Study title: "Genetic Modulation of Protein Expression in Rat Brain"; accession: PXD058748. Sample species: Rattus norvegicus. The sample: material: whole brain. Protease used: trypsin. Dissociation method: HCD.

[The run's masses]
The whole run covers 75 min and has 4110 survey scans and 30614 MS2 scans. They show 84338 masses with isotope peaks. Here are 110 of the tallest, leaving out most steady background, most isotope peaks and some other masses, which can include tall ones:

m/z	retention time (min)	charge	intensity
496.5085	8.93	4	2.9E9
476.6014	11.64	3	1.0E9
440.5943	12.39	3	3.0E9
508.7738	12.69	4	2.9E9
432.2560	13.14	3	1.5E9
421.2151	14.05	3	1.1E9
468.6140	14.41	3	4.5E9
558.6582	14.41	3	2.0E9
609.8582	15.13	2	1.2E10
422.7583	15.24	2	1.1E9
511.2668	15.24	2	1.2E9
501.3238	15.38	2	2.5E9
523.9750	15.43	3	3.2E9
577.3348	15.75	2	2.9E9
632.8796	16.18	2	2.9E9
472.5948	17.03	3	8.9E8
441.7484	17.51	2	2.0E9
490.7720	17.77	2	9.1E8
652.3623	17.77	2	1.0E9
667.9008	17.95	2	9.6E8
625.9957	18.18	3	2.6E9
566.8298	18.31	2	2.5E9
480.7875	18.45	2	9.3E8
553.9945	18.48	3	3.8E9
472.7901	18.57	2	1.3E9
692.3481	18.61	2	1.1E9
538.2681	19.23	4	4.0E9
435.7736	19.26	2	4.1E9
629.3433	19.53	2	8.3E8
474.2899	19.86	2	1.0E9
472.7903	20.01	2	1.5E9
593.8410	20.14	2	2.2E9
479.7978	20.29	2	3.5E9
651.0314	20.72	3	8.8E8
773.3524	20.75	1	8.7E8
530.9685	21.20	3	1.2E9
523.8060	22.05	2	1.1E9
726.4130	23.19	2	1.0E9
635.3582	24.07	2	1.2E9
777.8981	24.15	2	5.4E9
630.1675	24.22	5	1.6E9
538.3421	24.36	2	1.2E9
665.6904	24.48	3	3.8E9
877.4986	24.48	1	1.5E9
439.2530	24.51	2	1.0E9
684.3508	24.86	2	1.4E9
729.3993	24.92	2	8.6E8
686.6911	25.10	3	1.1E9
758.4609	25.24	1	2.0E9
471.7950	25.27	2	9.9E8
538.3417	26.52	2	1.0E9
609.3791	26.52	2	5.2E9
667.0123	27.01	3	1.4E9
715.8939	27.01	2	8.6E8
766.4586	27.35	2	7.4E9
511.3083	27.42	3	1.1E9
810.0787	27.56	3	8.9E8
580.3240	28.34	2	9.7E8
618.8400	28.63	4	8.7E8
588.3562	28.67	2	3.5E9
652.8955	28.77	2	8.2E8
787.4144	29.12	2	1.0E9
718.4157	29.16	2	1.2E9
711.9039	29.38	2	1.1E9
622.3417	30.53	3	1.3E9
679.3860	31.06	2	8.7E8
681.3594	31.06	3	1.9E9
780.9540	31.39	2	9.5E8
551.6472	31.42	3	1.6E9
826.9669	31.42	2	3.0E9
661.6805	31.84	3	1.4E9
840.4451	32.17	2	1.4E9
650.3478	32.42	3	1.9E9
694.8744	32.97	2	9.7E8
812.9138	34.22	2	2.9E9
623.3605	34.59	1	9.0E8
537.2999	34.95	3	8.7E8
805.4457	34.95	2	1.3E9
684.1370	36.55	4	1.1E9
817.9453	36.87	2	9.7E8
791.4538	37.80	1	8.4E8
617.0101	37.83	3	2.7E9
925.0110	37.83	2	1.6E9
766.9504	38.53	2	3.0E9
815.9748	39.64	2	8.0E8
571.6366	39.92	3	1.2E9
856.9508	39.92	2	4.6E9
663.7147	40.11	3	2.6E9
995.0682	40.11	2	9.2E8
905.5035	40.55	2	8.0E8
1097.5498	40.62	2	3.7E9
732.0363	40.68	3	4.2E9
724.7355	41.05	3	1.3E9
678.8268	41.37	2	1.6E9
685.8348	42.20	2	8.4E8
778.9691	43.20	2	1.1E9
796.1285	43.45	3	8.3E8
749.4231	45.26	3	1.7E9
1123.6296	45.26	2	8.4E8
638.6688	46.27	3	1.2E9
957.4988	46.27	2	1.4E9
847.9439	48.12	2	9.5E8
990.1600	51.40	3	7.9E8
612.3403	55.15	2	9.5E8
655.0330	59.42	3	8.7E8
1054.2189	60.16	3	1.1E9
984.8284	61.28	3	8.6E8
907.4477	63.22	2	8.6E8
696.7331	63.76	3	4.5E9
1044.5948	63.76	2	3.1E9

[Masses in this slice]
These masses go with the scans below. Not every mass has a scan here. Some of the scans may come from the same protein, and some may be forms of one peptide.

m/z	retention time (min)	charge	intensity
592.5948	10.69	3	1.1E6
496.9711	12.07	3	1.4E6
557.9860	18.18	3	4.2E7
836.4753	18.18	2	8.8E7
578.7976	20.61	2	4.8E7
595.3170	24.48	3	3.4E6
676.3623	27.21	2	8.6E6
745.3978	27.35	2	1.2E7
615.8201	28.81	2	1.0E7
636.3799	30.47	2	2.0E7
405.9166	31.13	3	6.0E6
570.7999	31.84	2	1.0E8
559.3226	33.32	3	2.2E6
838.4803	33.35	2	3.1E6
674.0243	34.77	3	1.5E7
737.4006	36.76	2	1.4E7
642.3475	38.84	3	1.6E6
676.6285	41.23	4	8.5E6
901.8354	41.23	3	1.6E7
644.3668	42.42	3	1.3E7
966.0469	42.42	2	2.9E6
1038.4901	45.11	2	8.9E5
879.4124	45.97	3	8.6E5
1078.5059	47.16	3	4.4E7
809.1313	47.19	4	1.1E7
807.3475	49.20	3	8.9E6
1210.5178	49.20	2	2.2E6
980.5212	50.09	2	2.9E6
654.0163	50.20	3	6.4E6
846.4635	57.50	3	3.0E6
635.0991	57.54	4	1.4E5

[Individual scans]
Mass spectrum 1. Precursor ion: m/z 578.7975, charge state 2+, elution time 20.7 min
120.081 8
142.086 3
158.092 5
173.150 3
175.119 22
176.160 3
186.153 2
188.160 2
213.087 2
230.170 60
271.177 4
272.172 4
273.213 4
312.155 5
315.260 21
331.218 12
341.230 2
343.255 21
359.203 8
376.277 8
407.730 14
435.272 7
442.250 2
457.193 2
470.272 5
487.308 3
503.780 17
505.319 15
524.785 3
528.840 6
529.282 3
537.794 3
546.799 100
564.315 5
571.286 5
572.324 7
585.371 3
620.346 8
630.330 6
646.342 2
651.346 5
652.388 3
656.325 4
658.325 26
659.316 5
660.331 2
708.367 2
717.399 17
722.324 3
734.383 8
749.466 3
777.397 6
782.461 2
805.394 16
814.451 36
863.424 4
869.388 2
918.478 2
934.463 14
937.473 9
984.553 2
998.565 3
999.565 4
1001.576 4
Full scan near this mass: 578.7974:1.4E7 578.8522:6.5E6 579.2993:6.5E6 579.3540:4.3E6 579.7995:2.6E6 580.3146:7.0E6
Peak identities: 546.799 parent-CH4SO^2 | 230.170 intact tag | 658.325 b4-CH4SO | 175.119 y1 | 805.394 b5-CH4SO | 331.218 a1 | 734.383 y6-CH4SO | 120.081 imm. F | 435.272 y3 | 158.092 y1-NH3 | 564.315 y4 | 651.346 y5 | 271.177 y2-NH3 | 529.282 b3-CH4SO | 722.324 b4 | 442.250 b2-CH4SO | 869.388 b5 | 918.478 b6-CH4SO
Matches:
1. [TMT6plex]-EM[Oxidation]SEFIR (very likely, 90%)
Source protein: Growth arrest-specific protein 7 (Gas7, O55148) (or a close relative)

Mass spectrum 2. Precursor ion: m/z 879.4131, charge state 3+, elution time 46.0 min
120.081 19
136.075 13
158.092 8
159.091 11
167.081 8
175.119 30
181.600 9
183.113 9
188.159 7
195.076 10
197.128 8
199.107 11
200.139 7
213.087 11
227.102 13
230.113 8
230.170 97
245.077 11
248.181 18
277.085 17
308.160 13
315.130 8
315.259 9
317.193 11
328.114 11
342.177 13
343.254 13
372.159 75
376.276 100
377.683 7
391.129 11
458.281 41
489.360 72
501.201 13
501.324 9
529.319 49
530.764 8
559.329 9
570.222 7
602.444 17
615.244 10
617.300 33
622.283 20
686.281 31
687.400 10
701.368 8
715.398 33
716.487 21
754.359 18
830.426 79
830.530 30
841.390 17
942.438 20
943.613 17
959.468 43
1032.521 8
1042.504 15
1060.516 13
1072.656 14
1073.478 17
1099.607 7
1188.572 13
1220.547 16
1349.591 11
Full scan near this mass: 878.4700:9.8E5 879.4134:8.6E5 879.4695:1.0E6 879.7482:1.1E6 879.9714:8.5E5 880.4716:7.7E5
Peak identities: 230.170 intact tag | 830.426 b5 | 529.319 b3 | 959.468 b6 | 458.281 b2 | 715.398 b4 | 617.300 y6 | 175.119 y1 | 942.438 y9 | 120.081 imm. F | 754.359 y7 | 1073.478 y10 | 841.390 y8 | 1220.547 y11 | 1042.504 b7-H2O | 1188.572 b8 | 343.254 b1 | 1060.516 b7 | 159.091 imm. W | 245.077 internal DE | 317.193 y3 | 1349.591 y12 | 687.400 a4 | 315.259 a1 | 501.324 a3 | 315.130 internal NEA | 1032.521 a7 | 158.092 y1-NH3 | 230.113 internal TQ | 377.683 y7^2
Matches:
1. [TMT6plex]-LDAWDETQVEFMTSHGNEAAR (near certain, 99%)
Source protein: ArfGAP with dual PH domains 1 (Adap1, A0A8I5ZRW6)

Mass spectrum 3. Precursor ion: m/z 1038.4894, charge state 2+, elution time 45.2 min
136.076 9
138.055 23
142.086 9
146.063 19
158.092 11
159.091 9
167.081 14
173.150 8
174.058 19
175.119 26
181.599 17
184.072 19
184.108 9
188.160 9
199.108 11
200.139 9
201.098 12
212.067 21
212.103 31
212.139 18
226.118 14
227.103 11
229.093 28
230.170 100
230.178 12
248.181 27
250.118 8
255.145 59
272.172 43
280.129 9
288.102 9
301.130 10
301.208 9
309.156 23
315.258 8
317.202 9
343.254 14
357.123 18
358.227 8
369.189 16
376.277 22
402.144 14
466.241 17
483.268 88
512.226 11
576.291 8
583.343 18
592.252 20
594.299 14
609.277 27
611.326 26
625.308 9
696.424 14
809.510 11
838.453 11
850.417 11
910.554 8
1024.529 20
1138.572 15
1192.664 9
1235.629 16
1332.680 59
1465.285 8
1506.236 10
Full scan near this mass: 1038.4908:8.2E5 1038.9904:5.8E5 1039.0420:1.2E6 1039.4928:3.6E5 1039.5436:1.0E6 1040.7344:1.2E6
Peak identities: 483.268 y4 | 255.145 y2-NH3 | 1332.680 y11 | 272.172 y2 | 212.103 internal PN | 229.093 internal NN | 609.277 internal PPNWN | 611.326 y5 | 175.119 y1 | 309.156 internal PPN | 1024.529 y8 | 146.063 a1 | 174.058 b1 | 466.241 y4-NH3 | 369.189 y3-NH3 | 1235.629 y10 | 1138.572 y9 | 594.299 y5-NH3 | 402.144 b3 | 226.118 internal QP | 201.098 internal NN-CO | 838.453 y7 | 512.226 internal PNWN | 158.092 y1-NH3 | 301.130 internal NW | 184.108 internal PN-CO | 159.091 imm. W | 288.102 b2 | 625.308 internal PNWNI
Matches:
1. [Acetyl]-MNNLNDPPNWNIQPNPR (near certain, 99%)
Source protein: Coiled-coil domain-containing protein 127 (Ccdc127, Q6PEB9)

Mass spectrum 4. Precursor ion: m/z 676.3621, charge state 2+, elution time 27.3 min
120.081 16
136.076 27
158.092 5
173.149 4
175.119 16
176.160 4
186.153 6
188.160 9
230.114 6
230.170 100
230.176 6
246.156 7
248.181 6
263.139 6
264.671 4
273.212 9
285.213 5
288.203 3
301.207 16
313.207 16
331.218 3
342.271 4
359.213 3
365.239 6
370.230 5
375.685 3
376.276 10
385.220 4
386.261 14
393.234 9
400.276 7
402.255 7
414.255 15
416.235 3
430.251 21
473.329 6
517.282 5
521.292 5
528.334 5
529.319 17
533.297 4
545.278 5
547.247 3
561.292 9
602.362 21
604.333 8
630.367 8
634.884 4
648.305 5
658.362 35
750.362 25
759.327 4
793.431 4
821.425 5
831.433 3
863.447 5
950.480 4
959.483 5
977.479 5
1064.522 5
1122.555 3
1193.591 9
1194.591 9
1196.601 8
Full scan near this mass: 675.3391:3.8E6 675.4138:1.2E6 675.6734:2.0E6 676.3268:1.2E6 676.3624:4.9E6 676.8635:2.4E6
Peak identities: 230.170 intact tag | 136.076 imm. Y | 750.362 b4 | 602.362 y5 | 175.119 y1 | 393.234 b1 | 365.239 a1 | 863.447 b5 | 521.292 b2 | 959.483 y8 | 1064.522 b7 | 158.092 y1-NH3 | 950.480 b6 | 385.220 y3-NH3 | 831.433 y7 | 288.203 y2
Matches:
1. [TMT6plex]-YQNDLSNLR (near certain, 99%)
Source protein: Opioid growth factor receptor-like protein 1 (Ogfrl1, Q4KLH3)

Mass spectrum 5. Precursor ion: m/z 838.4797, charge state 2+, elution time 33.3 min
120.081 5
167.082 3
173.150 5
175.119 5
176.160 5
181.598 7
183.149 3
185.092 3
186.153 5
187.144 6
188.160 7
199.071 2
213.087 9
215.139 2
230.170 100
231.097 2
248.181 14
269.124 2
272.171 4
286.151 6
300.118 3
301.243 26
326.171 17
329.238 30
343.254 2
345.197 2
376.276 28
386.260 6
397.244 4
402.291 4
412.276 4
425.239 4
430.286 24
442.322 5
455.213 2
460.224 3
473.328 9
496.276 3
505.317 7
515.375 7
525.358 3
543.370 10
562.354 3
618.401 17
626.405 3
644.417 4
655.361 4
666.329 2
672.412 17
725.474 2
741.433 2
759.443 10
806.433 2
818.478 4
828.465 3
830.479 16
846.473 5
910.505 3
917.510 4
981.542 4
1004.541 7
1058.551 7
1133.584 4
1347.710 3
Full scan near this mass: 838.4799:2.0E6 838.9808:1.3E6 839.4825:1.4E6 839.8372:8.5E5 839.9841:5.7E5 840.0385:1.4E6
Peak identities: 230.170 intact tag | 329.238 b1 | 376.276 y1 | 301.243 a1 | 430.286 b2 | 618.401 y3 | 326.171 internal PDL | 672.412 b4 | 830.479 y5 | 759.443 b5 | 543.370 b3 | 213.087 internal PD | 515.375 a3 | 1004.541 y7 | 1058.551 b8 | 505.317 y2 | 187.144 internal TI-CO | 846.473 b6 | 644.417 a4 | 412.276 b2-H2O | 818.478 a6 | 917.510 y6 | 402.291 a2 | 1133.584 y8 | 1347.710 y10 | 828.465 b6-H2O | 167.082 internal SP-H2O | 185.092 internal SP | 300.118 internal SPD | 525.358 b3-H2O | 215.139 internal TI | 741.433 b5-H2O | 455.213 internal PDLE
Matches:
1. [TMT6plex]-VTIESSPDLEK[TMT6plex] (near certain, 99%)
Source protein: Microtubule-associated protein 7 (Map7, A0ABK0L9L9)

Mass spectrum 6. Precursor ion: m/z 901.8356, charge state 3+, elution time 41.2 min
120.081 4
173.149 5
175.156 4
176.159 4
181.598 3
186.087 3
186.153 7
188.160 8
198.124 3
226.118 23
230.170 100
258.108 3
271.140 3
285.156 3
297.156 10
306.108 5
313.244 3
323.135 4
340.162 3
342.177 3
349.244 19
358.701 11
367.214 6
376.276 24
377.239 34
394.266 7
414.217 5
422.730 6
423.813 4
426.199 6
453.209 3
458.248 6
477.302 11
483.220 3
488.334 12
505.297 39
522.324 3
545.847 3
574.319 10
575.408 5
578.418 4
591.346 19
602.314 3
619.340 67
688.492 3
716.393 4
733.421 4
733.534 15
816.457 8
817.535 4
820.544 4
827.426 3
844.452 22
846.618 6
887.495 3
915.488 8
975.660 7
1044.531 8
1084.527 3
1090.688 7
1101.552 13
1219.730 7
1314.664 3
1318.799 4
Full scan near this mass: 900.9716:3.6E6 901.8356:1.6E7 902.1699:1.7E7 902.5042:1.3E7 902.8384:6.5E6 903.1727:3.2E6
Peak identities: 230.170 intact tag | 619.340 b3 | 505.297 b2 | 377.239 b1 | 376.276 y1 | 226.118 internal PQ | 844.452 b5 | 349.244 a1 | 591.346 a3 | 733.534 y2 | 1101.552 b8 | 488.334 y4^2 | 477.302 a2 | 297.156 internal PQA | 915.488 b6 | 1044.531 b7 | 816.457 a5 | 1219.730 y6 | 975.660 y4 | 1090.688 y5 | 426.199 internal PQAE | 846.618 y3 | 716.393 b4 | 423.813 y3^2 | 120.081 imm. F | 1318.799 y7 | 545.847 y5^2 | 258.108 internal AEG | 602.314 b3-NH3 | 198.124 internal PQ-CO | 887.495 a6 | 342.177 internal GVNA | 827.426 b5-NH3 | 483.220 internal PQAEG | 340.162 internal QNP | 1314.664 b10 | 285.156 internal VNA | 186.087 internal NA | 1084.527 b8-NH3 | 271.140 internal GVN
Matches:
1. [TMT6plex]-FQNPQAEGVNAVEDEIK[TMT6plex]K[TMT6plex] (near certain, 99%)
Source protein: AP2-associated protein kinase 1 (Aak1, P0C1X8)

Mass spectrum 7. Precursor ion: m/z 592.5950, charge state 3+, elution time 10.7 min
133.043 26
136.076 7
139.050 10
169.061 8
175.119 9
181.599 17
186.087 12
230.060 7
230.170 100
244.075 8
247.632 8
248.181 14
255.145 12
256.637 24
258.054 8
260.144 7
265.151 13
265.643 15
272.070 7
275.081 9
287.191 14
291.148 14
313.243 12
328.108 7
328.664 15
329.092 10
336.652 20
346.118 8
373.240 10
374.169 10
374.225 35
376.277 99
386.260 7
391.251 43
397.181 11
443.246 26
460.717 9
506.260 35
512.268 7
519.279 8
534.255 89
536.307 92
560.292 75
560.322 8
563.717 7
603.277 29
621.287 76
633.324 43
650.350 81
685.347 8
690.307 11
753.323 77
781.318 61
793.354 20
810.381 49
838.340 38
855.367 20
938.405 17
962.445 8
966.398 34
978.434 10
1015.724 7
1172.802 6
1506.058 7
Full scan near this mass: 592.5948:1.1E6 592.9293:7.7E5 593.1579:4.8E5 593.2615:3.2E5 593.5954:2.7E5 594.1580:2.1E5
Peak identities: 230.170 intact tag | 376.277 y1 | 536.307 y2 | 534.255 b3 | 650.350 y3 | 753.323 a5 | 621.287 b4 | 781.318 b5 | 810.381 y4 | 633.324 y3-NH3 | 838.340 b6 | 374.225 b2 | 506.260 a3 | 966.398 b7 | 603.277 b4-H2O | 133.043 imm. C(cam) | 793.354 y4-NH3 | 938.405 a7 | 287.191 b1 | 186.087 internal GQ | 397.181 y4-NH3^2 | 978.434 y6-NH3 | 275.081 internal C[Carbamidomethyl]N | 519.279 y2-NH3 | 346.118 internal C[Carbamidomethyl]GQ | 260.144 y2-NH3^2
Matches:
1. [TMT6plex]-GSC[Carbamidomethyl]SC[Carbamidomethyl]GQC[Carbamidomethyl]NC[Carbamidomethyl]K[TMT6plex] (near certain, 99%)
Source protein: Integrin beta (Itgb2, A0A9K3Y824)

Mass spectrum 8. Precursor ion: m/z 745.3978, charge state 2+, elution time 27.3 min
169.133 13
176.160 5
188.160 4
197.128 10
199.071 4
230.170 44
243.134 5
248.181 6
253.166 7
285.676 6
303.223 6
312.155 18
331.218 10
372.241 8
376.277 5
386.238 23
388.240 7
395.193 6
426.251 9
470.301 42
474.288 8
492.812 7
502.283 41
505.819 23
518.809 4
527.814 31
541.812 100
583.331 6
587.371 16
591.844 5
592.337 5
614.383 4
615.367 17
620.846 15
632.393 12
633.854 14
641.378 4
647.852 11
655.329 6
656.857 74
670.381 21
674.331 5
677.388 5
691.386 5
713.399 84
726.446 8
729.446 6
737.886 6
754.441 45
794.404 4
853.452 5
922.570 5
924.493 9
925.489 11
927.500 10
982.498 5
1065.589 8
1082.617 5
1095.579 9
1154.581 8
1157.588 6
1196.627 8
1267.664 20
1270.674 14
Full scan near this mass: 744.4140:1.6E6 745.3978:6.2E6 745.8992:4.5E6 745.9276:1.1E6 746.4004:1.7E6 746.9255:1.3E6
Peak identities: 541.812 b8^2 | 713.399 parent-CH4SO^2 | 754.441 b5-NH3 | 230.170 intact tag | 502.283 b3 | 386.238 b5^2 | 312.155 internal PVD | 615.367 b4 | 587.371 a4 | 331.218 b1 | 426.251 b6-NH3^2 | 1095.579 y10-CH4SO | 1065.589 b8-NH3 | 474.288 a3 | 388.240 b2 | 303.223 a1 | 655.329 y6-CH4SO | 243.134 y2-H2O | 1082.617 b8
Matches:
1. [TMT6plex]-TGNIRPVDM[Oxidation]EI (very likely, 95%)
Source protein: Growth arrest-specific protein 7 (Gas7, O55148)

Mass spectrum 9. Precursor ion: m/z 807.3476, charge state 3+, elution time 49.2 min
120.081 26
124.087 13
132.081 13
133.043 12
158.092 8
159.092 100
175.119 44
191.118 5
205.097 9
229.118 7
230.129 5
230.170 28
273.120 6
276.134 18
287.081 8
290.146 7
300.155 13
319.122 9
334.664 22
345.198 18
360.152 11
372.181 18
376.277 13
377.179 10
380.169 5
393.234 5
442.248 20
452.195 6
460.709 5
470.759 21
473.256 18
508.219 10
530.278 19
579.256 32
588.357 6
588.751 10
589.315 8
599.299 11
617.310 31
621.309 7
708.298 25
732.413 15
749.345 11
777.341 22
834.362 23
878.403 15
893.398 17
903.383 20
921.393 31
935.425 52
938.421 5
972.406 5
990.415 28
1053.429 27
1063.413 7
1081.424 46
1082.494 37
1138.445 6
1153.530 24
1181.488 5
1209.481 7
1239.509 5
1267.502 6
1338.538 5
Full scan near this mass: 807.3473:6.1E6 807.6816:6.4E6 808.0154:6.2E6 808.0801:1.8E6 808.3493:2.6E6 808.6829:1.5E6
Peak identities: 159.092 imm. W | 935.425 y9 | 1081.424 b8 | 175.119 y1 | 1082.494 y10 | 579.256 y5 | 617.310 b4 | 921.393 b7 | 230.170 intact tag | 1053.429 a8 | 120.081 imm. F | 708.298 y6 | 1153.530 y11 | 834.362 b6 | 777.341 b5 | 903.383 b7-H2O | 530.278 b3 | 473.256 b2 | 276.134 internal AFG | 345.198 b1 | 893.398 a7 | 878.403 y8 | 300.155 internal AVE | 133.043 imm. C(cam) | 599.299 b4-H2O | 360.152 y3-NH3 | 749.345 a5 | 508.219 y4 | 377.179 y3 | 205.097 internal FG | 158.092 y1-NH3 | 589.315 a4 | 229.118 internal VE | 1063.413 b8-H2O | 290.146 y2 | 273.120 y2-NH3 | 1267.502 b9 | 1239.509 a9 | 1338.538 b10
Matches:
1. [TMT6plex]-DQGSC[Carbamidomethyl]GSC[Carbamidomethyl]WAFGAVEAMSDR (near certain, 99%)
Source protein: Cathepsin B (Ctsb, P00787)

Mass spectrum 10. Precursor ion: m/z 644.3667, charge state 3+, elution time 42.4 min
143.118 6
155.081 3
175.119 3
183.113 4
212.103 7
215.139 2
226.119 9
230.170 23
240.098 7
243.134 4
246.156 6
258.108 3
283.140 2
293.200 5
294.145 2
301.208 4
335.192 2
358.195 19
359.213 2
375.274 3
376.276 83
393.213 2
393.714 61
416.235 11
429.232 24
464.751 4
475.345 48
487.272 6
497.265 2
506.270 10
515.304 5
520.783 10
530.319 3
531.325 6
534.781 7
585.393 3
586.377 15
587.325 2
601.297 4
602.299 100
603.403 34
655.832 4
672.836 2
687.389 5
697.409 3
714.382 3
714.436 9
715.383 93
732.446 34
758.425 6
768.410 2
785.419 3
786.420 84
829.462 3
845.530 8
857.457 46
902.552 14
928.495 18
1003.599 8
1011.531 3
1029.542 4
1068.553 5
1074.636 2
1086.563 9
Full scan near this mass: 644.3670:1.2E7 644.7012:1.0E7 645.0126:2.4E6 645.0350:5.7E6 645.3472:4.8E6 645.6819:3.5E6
Peak identities: 602.299 b4 | 715.383 b5 | 786.420 b6 | 376.276 y1 | 475.345 y2 | 857.457 b7 | 603.403 y3 | 732.446 y4 | 230.170 intact tag | 928.495 b8 | 586.377 y3-NH3 | 902.552 y6 | 416.235 b2 | 1086.563 b10 | 714.436 y4-H2O | 845.530 y5 | 1003.599 y7 | 240.098 internal EQ-H2O | 487.272 b3 | 758.425 a6 | 1068.553 b10-H2O | 687.389 a5 | 1029.542 b9 | 301.208 b1 | 243.134 internal LE | 585.393 y3-H2O | 258.108 internal EQ | 829.462 a7 | 1011.531 b9-H2O | 215.139 internal LE-CO | 1074.636 y8 | 768.410 b6-H2O
Matches:
1. [TMT6plex]-ADADLAAATGLEQVK[TMT6plex] (near certain, 99%)
Source protein: Protein CUSTOS (Custos, Q5I034)

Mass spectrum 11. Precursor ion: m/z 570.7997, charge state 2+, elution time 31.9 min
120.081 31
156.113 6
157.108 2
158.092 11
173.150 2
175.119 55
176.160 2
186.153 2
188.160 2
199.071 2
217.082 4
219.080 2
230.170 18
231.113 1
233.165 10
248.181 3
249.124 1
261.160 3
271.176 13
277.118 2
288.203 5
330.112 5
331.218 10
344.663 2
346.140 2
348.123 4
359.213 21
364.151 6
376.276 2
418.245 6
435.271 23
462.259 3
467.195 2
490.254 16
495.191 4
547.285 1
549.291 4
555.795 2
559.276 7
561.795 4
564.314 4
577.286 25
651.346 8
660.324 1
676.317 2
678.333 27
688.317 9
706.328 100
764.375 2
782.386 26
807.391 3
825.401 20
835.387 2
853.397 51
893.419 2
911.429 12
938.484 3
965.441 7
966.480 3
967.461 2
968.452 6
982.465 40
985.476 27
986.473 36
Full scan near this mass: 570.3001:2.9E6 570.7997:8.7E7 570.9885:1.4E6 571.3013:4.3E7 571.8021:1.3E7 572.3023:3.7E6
Relative to scan 1, this peptide measures about 16.00 Da lighter. The peaks in common include that scan's y1, y3, y4 and y5. Moved by the same mass: that scan's b4 to 706.328, b5 to 853.397.
Peak identities: 706.328 b4 | 175.119 y1 | 853.397 b5 | 120.081 imm. F | 678.333 a4 | 782.386 y6 | 577.286 b3 | 435.271 y3 | 359.213 b1 | 825.401 a5 | 230.170 intact tag | 490.254 b2 | 271.176 y2-NH3 | 158.092 y1-NH3 | 331.218 a1 | 233.165 internal FI-CO | 688.317 b4-H2O | 651.346 y5 | 559.276 b3-H2O | 418.245 y3-NH3 | 364.151 internal SEF | 288.203 y2 | 330.112 internal MSE-H2O | 348.123 internal MSE | 549.291 a3 | 561.795 parent-H2O^2 | 495.191 internal MSEF | 217.082 internal SE | 564.314 y4 | 938.484 a6 | 966.480 b6 | 462.259 a2 | 261.160 internal FI | 199.071 internal SE-H2O | 835.387 b5-H2O | 157.108 y1-H2O | 219.080 internal MS | 346.140 internal SEF-H2O | 277.118 internal EF | 764.375 y6-H2O | 547.285 y4-NH3 | 249.124 internal EF-CO
Matches:
1. [TMT6plex]-EMSEFIR (near certain, 99%)
Source protein: Growth arrest-specific protein 7 (Gas7, O55148) (or a close relative)

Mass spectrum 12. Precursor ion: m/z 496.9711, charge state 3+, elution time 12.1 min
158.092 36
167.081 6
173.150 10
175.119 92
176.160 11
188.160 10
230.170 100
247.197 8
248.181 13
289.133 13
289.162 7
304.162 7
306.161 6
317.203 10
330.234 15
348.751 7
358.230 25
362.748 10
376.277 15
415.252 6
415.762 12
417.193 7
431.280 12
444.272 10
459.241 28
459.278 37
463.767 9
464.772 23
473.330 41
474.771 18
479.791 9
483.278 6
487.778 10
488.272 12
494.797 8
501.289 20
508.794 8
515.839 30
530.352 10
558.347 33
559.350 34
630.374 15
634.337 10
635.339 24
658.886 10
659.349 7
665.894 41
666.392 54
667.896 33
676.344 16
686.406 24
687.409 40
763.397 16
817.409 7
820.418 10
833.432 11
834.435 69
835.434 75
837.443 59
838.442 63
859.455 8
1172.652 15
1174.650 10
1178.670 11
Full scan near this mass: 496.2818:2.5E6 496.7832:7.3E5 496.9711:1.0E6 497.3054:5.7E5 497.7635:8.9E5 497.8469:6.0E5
Peak identities: 230.170 intact tag | 473.330 y2 | 515.839 y5^2 | 459.241 b2 | 376.277 y1 | 444.272 b4^2 | 508.794 b5^2
Matches:
1. [TMT6plex]-NDAK[TMT6plex]EPK[TMT6plex] (very likely, 90%)
Source protein: ArfGAP with dual PH domains 1 (Adap1, A0A8I5ZRW6)

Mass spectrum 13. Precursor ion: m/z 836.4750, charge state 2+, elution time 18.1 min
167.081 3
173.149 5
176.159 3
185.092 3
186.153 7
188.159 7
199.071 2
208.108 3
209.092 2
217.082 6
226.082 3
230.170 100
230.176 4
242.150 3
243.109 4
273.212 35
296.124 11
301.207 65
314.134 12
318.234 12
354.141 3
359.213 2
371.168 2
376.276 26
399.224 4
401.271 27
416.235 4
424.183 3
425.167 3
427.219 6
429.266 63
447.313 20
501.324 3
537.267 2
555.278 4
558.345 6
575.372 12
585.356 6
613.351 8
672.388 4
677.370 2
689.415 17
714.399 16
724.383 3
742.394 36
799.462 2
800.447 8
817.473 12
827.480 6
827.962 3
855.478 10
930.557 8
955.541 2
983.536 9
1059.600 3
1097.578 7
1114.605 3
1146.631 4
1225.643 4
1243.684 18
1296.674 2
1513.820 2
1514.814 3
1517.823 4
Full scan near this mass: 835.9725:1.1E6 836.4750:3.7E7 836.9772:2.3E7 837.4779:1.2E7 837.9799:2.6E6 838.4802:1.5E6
Peak identities: 230.170 intact tag | 301.207 b1 | 429.266 b2 | 742.394 b5 | 273.212 a1 | 401.271 a2 | 376.276 y1 | 447.313 y2 | 1243.684 y9 | 689.415 y4 | 714.399 a5 | 575.372 y3 | 314.134 internal PSE | 817.473 y5 | 296.124 internal PSE-H2O | 855.478 b6 | 983.536 b7 | 613.351 b4 | 930.557 y6 | 800.447 y5-NH3 | 1097.578 b8 | 427.219 internal PSEI | 558.345 y3-NH3 | 827.480 a6 | 217.082 internal SE | 585.356 a4 | 672.388 y4-NH3 | 243.109 internal QN | 555.278 internal PSEIQ | 1225.643 b9 | 1146.631 y8 | 827.962 parent-NH3^2 | 185.092 internal PS | 242.150 internal IQ | 1059.600 y7 | 724.383 b5-H2O | 167.081 internal PS-H2O | 371.168 internal QNQ | 955.541 a7 | 677.370 y10-H2O^2 | 1296.674 b10 | 199.071 internal SE-H2O
Matches:
1. [TMT6plex]-AQPSEIQNQAK[TMT6plex] (near certain, 99%)
Source protein: Apolipoprotein A-II (Apoa2, P04638)

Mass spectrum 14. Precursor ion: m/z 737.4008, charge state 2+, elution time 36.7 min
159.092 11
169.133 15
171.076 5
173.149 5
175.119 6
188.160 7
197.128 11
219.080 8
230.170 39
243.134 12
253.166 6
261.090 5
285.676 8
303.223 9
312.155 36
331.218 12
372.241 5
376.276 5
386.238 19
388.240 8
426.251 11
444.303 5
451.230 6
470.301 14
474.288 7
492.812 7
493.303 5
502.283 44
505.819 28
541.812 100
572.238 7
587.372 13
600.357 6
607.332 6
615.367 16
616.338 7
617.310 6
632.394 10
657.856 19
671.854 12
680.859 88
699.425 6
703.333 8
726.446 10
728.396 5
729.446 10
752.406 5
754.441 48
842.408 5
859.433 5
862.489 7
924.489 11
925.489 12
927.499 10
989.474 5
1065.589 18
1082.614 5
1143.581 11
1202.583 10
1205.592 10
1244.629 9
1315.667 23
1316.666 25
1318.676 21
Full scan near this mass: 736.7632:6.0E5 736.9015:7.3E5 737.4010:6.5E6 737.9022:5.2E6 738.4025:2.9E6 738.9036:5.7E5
Relative to scan 8, the neutral mass is about 15.99 Da lighter. Shared peaks include scan 8's b1, b2, b3, b4, b5^2, b8 and b8^2.
Peak identities: 541.812 b8^2 | 754.441 b5-NH3 | 502.283 b3 | 230.170 intact tag | 312.155 internal PVD | 386.238 b5^2 | 1065.589 b8-NH3 | 615.367 b4 | 587.372 a4 | 671.854 b10^2 | 331.218 b1 | 243.134 y2-H2O | 426.251 b6-NH3^2 | 1143.581 y10 | 303.223 a1 | 388.240 b2 | 703.333 y6 | 474.288 a3 | 572.238 internal PVDME | 607.332 b9^2 | 728.396 parent-H2O^2 | 842.408 y7-NH3 | 1082.614 b8 | 859.433 y7
Matches:
1. [TMT6plex]-TGNIRPVDMEI (near certain, 99%)
Source protein: Growth arrest-specific protein 7 (Gas7, O55148)

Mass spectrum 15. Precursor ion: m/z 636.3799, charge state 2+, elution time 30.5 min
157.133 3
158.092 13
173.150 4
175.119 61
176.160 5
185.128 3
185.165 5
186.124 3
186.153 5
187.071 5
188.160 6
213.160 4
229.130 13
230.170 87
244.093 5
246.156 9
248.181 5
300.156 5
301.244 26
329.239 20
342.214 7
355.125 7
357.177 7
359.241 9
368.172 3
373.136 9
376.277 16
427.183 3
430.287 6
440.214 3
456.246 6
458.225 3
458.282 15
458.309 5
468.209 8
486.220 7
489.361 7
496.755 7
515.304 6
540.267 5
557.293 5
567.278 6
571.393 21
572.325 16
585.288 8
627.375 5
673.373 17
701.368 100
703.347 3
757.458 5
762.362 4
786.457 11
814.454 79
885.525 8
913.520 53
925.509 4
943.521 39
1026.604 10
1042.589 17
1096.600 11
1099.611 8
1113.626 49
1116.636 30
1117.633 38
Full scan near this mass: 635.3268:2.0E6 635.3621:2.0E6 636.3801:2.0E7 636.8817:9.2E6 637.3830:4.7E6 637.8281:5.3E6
Peak identities: 701.368 b5 | 230.170 intact tag | 814.454 b6 | 175.119 y1 | 913.520 b7 | 943.521 y9 | 301.244 a1 | 571.393 y5 | 329.239 b1 | 673.373 a5 | 572.325 b4 | 458.282 b2 | 229.130 y2-NH3 | 158.092 y1-NH3 | 786.457 a6 | 1026.604 b8 | 246.156 y2 | 373.136 internal EGGE | 359.241 y3 | 885.525 a7 | 357.177 internal GGEL | 342.214 y3-NH3 | 430.287 a2 | 515.304 b3 | 458.309 y4 | 627.375 parent-H2O^2 | 300.156 internal GEL | 757.458 y7 | 244.093 internal EGG | 185.165 internal LV-CO | 187.071 internal EG | 925.509 y9-H2O | 213.160 internal LV | 157.133 internal IA-CO | 185.128 internal IA
Matches:
1. [TMT6plex]-VEGGELVIAR (near certain, 99%)
Source protein: MAGUK p55 subfamily member 2 (Mpp2, D3ZAA9)

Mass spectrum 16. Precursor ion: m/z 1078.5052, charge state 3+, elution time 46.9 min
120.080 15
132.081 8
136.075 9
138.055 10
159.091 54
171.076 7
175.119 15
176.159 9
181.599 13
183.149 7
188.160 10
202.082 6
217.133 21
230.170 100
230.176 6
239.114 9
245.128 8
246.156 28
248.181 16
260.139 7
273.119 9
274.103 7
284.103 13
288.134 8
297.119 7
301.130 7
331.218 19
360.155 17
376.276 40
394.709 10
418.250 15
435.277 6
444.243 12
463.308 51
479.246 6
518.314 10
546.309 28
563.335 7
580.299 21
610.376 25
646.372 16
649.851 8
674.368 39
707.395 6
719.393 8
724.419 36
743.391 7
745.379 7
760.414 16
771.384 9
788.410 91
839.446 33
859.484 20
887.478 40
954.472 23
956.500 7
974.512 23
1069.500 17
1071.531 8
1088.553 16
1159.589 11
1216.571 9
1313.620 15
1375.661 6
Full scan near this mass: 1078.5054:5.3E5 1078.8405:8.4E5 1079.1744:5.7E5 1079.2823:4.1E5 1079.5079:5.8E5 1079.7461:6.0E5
Peak identities: 230.170 intact tag | 788.410 b5 | 159.091 imm. W | 463.308 y2 | 887.478 b6 | 376.276 y1 | 674.368 b4 | 724.419 y4 | 839.446 y5 | 546.309 b3 | 610.376 y3 | 974.512 b7 | 954.472 y6 | 217.133 internal PF-CO | 859.484 a6 | 331.218 b1 | 1069.500 y7 | 360.155 internal PFD | 1088.553 b8 | 760.414 a5 | 646.372 a4 | 418.250 b2 | 1313.620 y9 | 120.080 imm. F | 1159.589 b9 | 518.314 a3 | 273.119 internal SNA | 771.384 b5-NH3 | 1216.571 y8 | 1071.531 b8-NH3 | 245.128 internal PF | 288.134 internal TW | 956.500 b7-H2O | 301.130 internal WN | 260.139 internal TW-CO | 274.103 internal SEG | 707.395 y4-NH3 | 202.082 internal SN | 1375.661 b11
Matches:
1. [TMT6plex]-TSQQNVSNASEGSTWNPFDDDNFSK[TMT6plex] (near certain, 99%)
Source protein: AP2-associated protein kinase 1 (Aak1, P0C1X8)

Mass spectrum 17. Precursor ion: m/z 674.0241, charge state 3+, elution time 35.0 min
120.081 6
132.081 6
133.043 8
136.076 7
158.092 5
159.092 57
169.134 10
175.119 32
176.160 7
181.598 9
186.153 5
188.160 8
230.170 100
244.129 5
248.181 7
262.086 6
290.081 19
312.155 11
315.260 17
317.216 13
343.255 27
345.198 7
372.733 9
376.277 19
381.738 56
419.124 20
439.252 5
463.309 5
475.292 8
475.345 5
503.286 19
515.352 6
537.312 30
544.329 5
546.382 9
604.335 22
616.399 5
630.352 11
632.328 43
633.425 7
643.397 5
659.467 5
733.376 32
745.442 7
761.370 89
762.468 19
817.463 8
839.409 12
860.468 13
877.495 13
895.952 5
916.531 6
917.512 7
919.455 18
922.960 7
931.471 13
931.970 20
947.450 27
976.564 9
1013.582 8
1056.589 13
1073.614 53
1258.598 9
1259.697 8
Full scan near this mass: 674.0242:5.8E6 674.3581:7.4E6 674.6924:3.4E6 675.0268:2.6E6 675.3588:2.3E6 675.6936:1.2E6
Peak identities: 230.170 intact tag | 761.370 b4 | 159.092 imm. W | 381.738 y4^2 | 1073.614 y7 | 632.328 b3 | 733.376 a4 | 175.119 y1 | 537.312 y7^2 | 947.450 b5 | 343.255 b1 | 604.335 a3 | 419.124 internal C[Carbamidomethyl]EE | 290.081 internal C[Carbamidomethyl]E | 762.468 y4 | 503.286 b2 | 919.455 a5 | 315.260 a1 | 877.495 y5 | 860.468 y5-NH3 | 317.216 y3^2 | 1056.589 y7-NH3 | 839.409 y11^2 | 630.352 y8^2 | 312.155 internal PVD | 976.564 y6 | 1258.598 b8 | 372.733 y4-H2O^2 | 133.043 imm. C(cam) | 475.292 a2 | 1259.697 y8 | 745.442 y4-NH3 | 633.425 y3 | 515.352 y2-NH3 | 262.086 internal C[Carbamidomethyl]E-CO | 158.092 y1-NH3 | 616.399 y3-NH3 | 439.252 y5^2
Matches:
1. [TMT6plex]-LC[Carbamidomethyl]EEWPVDETK[TMT6plex]R (near certain, 99%)
Source protein: Ubiquinol-cytochrome-c reductase complex assembly factor 2 (Uqcc2, B5DFN3)

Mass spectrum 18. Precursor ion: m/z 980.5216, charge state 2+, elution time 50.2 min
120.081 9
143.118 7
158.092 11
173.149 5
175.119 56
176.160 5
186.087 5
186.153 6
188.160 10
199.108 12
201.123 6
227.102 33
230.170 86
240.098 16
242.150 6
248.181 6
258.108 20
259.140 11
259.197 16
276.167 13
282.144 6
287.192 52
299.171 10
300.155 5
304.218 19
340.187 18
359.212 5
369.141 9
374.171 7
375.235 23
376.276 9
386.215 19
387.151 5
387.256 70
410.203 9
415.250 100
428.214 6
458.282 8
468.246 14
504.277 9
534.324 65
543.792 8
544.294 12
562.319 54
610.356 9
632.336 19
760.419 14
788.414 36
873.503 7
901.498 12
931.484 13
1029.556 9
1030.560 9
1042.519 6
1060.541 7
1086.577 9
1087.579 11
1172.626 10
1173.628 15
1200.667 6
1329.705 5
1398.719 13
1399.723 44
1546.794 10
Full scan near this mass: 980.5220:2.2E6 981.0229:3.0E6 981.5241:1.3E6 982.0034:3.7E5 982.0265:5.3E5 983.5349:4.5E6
Peak identities: 415.250 b2 | 230.170 intact tag | 387.256 a2 | 534.324 a3 | 175.119 y1 | 562.319 b3 | 287.192 b1 | 788.414 b5 | 227.102 internal PE | 375.235 y3 | 258.108 internal EQ | 632.336 y5 | 340.187 internal PEL | 259.197 a1 | 240.098 internal EQ-H2O | 1173.628 y10 iso1 | 760.419 a5 | 468.246 internal PELQ | 931.484 y8 | 1398.719 y12 | 276.167 y2 | 901.498 b6 | 199.108 internal PE-CO | 1087.579 b8 iso1 | 158.092 y1-NH3 | 259.140 y2-NH3 | 1172.626 y10 | 299.171 internal LQG | 369.141 internal EQE-H2O | 120.081 imm. F | 1086.577 b8 | 1029.556 b7 | 1030.560 b7 iso1 | 504.277 y4 | 374.171 internal FPE | 873.503 a6 | 1042.519 y9-NH3 | 201.123 internal VT | 242.150 internal LQ | 428.214 internal ELQG | 282.144 internal GLE-H2O | 300.155 internal GLE | 186.087 internal QG | 387.151 internal EQE
Matches:
1. [TMT6plex]-GQFPELQGLEQEVTR (near certain, 99%)
Source protein: Rho family-interacting cell polarization regulator 1 (Ripor1, Q4FZU8)

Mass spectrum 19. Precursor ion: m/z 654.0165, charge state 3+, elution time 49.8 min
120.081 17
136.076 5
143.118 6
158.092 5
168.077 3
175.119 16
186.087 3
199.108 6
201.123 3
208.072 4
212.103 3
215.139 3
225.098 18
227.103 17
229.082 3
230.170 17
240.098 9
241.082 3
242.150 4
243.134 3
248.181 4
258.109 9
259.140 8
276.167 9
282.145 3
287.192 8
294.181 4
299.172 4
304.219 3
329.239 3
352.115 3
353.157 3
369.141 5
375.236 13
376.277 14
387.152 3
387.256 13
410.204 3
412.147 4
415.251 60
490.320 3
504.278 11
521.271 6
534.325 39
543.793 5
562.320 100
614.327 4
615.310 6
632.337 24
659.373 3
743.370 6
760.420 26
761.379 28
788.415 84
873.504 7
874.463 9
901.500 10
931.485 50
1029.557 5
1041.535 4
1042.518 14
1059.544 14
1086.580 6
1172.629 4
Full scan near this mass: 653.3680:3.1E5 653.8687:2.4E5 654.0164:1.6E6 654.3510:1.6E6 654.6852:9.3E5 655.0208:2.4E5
The same neutral mass as scan 18, in a different charge state and at about the same time. Shared peaks include scan 18's b8, y1, y2, y3, y4, y5, y8 and y10.
Peak identities: 562.320 b3 | 788.415 b5 | 415.251 b2 | 931.485 y8 | 534.325 a3 | 761.379 y6 | 760.420 a5 | 632.337 y5 | 227.103 internal PE | 120.081 imm. F | 230.170 intact tag | 175.119 y1 | 1059.544 y9 | 1042.518 y9-NH3 | 387.256 a2 | 375.236 y3 | 504.278 y4 | 901.500 b6 | 276.167 y2 | 874.463 y7 | 258.109 internal EQ | 240.098 internal EQ-H2O | 259.140 y2-NH3 | 287.192 b1 | 873.504 a6 | 1086.580 b8 | 615.310 y5-NH3 | 199.108 internal PE-CO | 521.271 y9-H2O^2 | 743.370 y6-H2O | 1029.557 b7 | 369.141 internal EQE-H2O | 158.092 y1-NH3 | 1172.629 y10 | 299.172 internal LQG | 1041.535 y9-H2O | 614.327 y5-H2O | 242.150 internal LQ | 186.087 internal QG | 201.123 internal VT | 243.134 internal EL | 387.152 internal EQE | 659.373 b4 | 215.139 internal EL-CO
Matches:
1. [TMT6plex]-GQFPELQGLEQEVTR (near certain, 99%)
Source protein: Rho family-interacting cell polarization regulator 1 (Ripor1, Q4FZU8)

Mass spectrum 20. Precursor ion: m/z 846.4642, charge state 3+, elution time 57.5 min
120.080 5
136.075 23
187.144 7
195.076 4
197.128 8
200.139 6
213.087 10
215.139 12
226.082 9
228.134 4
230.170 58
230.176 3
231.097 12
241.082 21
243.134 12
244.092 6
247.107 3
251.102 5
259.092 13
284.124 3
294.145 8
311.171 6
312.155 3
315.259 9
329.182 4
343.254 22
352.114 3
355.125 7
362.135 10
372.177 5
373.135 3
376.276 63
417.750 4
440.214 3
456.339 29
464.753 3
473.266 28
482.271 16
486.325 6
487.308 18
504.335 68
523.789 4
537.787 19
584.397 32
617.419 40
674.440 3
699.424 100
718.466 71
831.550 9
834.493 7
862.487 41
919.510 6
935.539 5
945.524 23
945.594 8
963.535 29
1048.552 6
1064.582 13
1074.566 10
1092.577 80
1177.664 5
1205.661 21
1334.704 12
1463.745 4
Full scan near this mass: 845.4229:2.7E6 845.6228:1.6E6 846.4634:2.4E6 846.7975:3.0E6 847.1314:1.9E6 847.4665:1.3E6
Peak identities: 699.424 b4 | 1092.577 b7 | 718.466 y4 | 504.335 y2 | 376.276 y1 | 230.170 intact tag | 862.487 b5 | 617.419 y3 | 584.397 b3 | 963.535 b6 | 456.339 b2 | 945.524 b6-H2O | 136.075 imm. Y | 343.254 b1 | 241.082 internal EE-H2O | 1205.661 b8 | 487.308 y2-NH3 | 259.092 internal EE | 1064.582 a7 | 231.097 internal TE | 215.139 internal IT | 243.134 internal EL | 1334.704 b9 | 213.087 internal TE-H2O | 1074.566 b7-H2O | 831.550 y5 | 315.259 a1 | 945.594 y6 | 197.128 internal IT-H2O | 834.493 a5 | 187.144 internal IT-CO | 355.125 internal EEN-H2O | 486.325 y2-H2O | 200.139 internal NI-CO | 244.092 internal QD | 311.171 internal NIT-H2O | 935.539 a6 | 372.177 internal ELE | 1177.664 a8 | 228.134 internal NI | 1463.745 b10 | 329.182 internal NIT | 373.135 internal EEN
Matches:
1. [TMT6plex]-LLQDYTELEEENITLQK[TMT6plex] (near certain, 99%)
Source protein: BICD cargo adaptor 1 (Bicd1, A0A8I5ZKI9)

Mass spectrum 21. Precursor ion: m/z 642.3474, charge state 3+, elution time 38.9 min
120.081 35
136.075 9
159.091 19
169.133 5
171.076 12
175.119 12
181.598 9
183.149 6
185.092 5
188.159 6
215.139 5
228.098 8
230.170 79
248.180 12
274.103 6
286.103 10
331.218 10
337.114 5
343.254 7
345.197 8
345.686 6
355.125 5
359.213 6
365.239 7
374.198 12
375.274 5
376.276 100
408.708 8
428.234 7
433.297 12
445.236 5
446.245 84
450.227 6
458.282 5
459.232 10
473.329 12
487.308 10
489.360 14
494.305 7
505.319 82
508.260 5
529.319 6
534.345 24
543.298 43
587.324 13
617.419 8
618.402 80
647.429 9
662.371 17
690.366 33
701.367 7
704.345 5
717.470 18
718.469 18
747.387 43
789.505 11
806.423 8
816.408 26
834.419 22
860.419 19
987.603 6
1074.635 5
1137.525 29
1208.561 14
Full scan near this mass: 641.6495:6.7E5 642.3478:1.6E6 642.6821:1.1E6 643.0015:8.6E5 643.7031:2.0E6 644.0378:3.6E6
Peak identities: 376.276 y1 | 446.245 b2 | 505.319 y2 | 618.402 y3 | 230.170 intact tag | 747.387 b5 | 543.298 b3 | 120.081 imm. F | 690.366 b4 | 1137.525 b9 | 816.408 b6-H2O | 834.419 b6 | 717.470 y4 | 662.371 a4 | 1208.561 b10 | 487.308 y2-H2O | 331.218 b1 | 806.423 a6 | 428.234 b2-H2O | 274.103 internal SDA
Matches:
1. [TMT6plex]-TDPFGSTSDAVIEK[TMT6plex] (near certain, 99%)
Source protein: AP2-associated protein kinase 1 (Aak1, P0C1X8)

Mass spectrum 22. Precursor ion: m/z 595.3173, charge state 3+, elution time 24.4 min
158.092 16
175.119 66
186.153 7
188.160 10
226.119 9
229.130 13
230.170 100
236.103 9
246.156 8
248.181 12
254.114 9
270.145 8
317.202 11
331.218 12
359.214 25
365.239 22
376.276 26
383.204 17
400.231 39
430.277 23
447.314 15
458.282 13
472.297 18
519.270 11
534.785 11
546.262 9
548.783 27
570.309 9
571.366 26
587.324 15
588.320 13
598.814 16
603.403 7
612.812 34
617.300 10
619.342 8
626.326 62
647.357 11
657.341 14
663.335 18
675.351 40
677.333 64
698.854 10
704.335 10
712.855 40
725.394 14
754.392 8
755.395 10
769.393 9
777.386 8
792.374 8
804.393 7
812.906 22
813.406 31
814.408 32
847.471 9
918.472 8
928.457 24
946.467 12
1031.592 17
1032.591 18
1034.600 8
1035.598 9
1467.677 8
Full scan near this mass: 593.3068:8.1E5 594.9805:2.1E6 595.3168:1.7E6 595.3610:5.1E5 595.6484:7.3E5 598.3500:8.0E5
Peak identities: 230.170 intact tag | 175.119 y1 | 677.333 y13-NH3^2 | 626.326 y5 | 675.351 b5 | 400.231 y3 | 928.457 b8-H2O | 383.204 y3-NH3 | 158.092 y1-NH3 | 598.814 y11^2 | 725.394 y6 | 657.341 b5-H2O | 588.320 b4 | 946.467 b8 | 647.357 a5 | 317.202 b1 | 570.309 b4-H2O | 754.392 b6-H2O | 918.472 a8
Matches:
1. [TMT6plex]-SPSSSPSSIVPEPQR (near certain, 99%)
Source protein: Rho family-interacting cell polarization regulator 1 (Ripor1, Q4FZU8)

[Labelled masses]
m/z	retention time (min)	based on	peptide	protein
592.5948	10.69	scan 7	[TMT6plex]-GSC[Carbamidomethyl]SC[Carbamidomethyl]GQC[Carbamidomethyl]NC[Carbamidomethyl]K[TMT6plex]	Itgb2
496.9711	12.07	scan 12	[TMT6plex]-NDAK[TMT6plex]EPK[TMT6plex]	Adap1
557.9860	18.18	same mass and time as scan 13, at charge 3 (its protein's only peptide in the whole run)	[TMT6plex]-AQPSEIQNQAK[TMT6plex]	Apoa2 (rests on one peptide)
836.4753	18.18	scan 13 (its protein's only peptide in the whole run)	[TMT6plex]-AQPSEIQNQAK[TMT6plex]	Apoa2 (rests on one peptide)
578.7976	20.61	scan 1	[TMT6plex]-EM[Oxidation]SEFIR	Gas7 (or a close relative)
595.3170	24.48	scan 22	[TMT6plex]-SPSSSPSSIVPEPQR	Ripor1
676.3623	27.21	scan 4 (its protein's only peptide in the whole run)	[TMT6plex]-YQNDLSNLR	Ogfrl1 (rests on one peptide)
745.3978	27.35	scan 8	[TMT6plex]-TGNIRPVDM[Oxidation]EI	Gas7
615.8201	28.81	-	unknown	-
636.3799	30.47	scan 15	[TMT6plex]-VEGGELVIAR	Mpp2
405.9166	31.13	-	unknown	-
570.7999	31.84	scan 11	[TMT6plex]-EMSEFIR	Gas7 (or a close relative)
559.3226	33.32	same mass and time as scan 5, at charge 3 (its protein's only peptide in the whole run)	[TMT6plex]-VTIESSPDLEK[TMT6plex]	Map7 (rests on one peptide)
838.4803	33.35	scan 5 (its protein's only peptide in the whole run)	[TMT6plex]-VTIESSPDLEK[TMT6plex]	Map7 (rests on one peptide)
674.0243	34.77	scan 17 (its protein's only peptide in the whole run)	[TMT6plex]-LC[Carbamidomethyl]EEWPVDETK[TMT6plex]R	Uqcc2 (rests on one peptide)
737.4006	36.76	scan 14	[TMT6plex]-TGNIRPVDMEI	Gas7
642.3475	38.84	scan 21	[TMT6plex]-TDPFGSTSDAVIEK[TMT6plex]	Aak1
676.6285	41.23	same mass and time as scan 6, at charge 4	[TMT6plex]-FQNPQAEGVNAVEDEIK[TMT6plex]K[TMT6plex]	Aak1
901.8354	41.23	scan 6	[TMT6plex]-FQNPQAEGVNAVEDEIK[TMT6plex]K[TMT6plex]	Aak1
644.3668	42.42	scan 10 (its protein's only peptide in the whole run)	[TMT6plex]-ADADLAAATGLEQVK[TMT6plex]	Custos (rests on one peptide)
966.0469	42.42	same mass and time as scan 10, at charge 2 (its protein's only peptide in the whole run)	[TMT6plex]-ADADLAAATGLEQVK[TMT6plex]	Custos (rests on one peptide)
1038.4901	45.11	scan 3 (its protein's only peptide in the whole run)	[Acetyl]-MNNLNDPPNWNIQPNPR	Ccdc127 (rests on one peptide)
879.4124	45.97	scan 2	[TMT6plex]-LDAWDETQVEFMTSHGNEAAR	Adap1
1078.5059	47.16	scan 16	[TMT6plex]-TSQQNVSNASEGSTWNPFDDDNFSK[TMT6plex]	Aak1
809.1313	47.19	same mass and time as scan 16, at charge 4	[TMT6plex]-TSQQNVSNASEGSTWNPFDDDNFSK[TMT6plex]	Aak1
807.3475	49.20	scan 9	[TMT6plex]-DQGSC[Carbamidomethyl]GSC[Carbamidomethyl]WAFGAVEAMSDR	Ctsb
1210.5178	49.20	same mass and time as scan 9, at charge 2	[TMT6plex]-DQGSC[Carbamidomethyl]GSC[Carbamidomethyl]WAFGAVEAMSDR	Ctsb
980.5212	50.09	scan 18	[TMT6plex]-GQFPELQGLEQEVTR	Ripor1
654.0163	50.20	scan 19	[TMT6plex]-GQFPELQGLEQEVTR	Ripor1
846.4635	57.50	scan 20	[TMT6plex]-LLQDYTELEEENITLQK[TMT6plex]	Bicd1
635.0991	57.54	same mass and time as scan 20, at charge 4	[TMT6plex]-LLQDYTELEEENITLQK[TMT6plex]	Bicd1

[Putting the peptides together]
- Scans 1, 8, 11 and 14: 2 peptides of Growth arrest-specific protein 7 (Gas7, O55148). These scans cover residues 181-187 and 412-422 of its 422 residues. 1 of the peptides could also come from a close relative.
- Scans 2 and 12: 2 peptides of ArfGAP with dual PH domains 1 (Adap1, A0A8I5ZRW6). These scans cover residues 112-132 and 216-222 of its 424 residues.
- Scans 6, 16 and 21: 3 peptides of AP2-associated protein kinase 1 (Aak1, P0C1X8). These scans cover residues 202-219, 682-706 and 812-825 of its 962 residues.
- Scans 18, 19 and 22: 2 peptides of Rho family-interacting cell polarization regulator 1 (Ripor1, Q4FZU8). These scans cover residues 749-763 and 804-818 of its 1217 residues.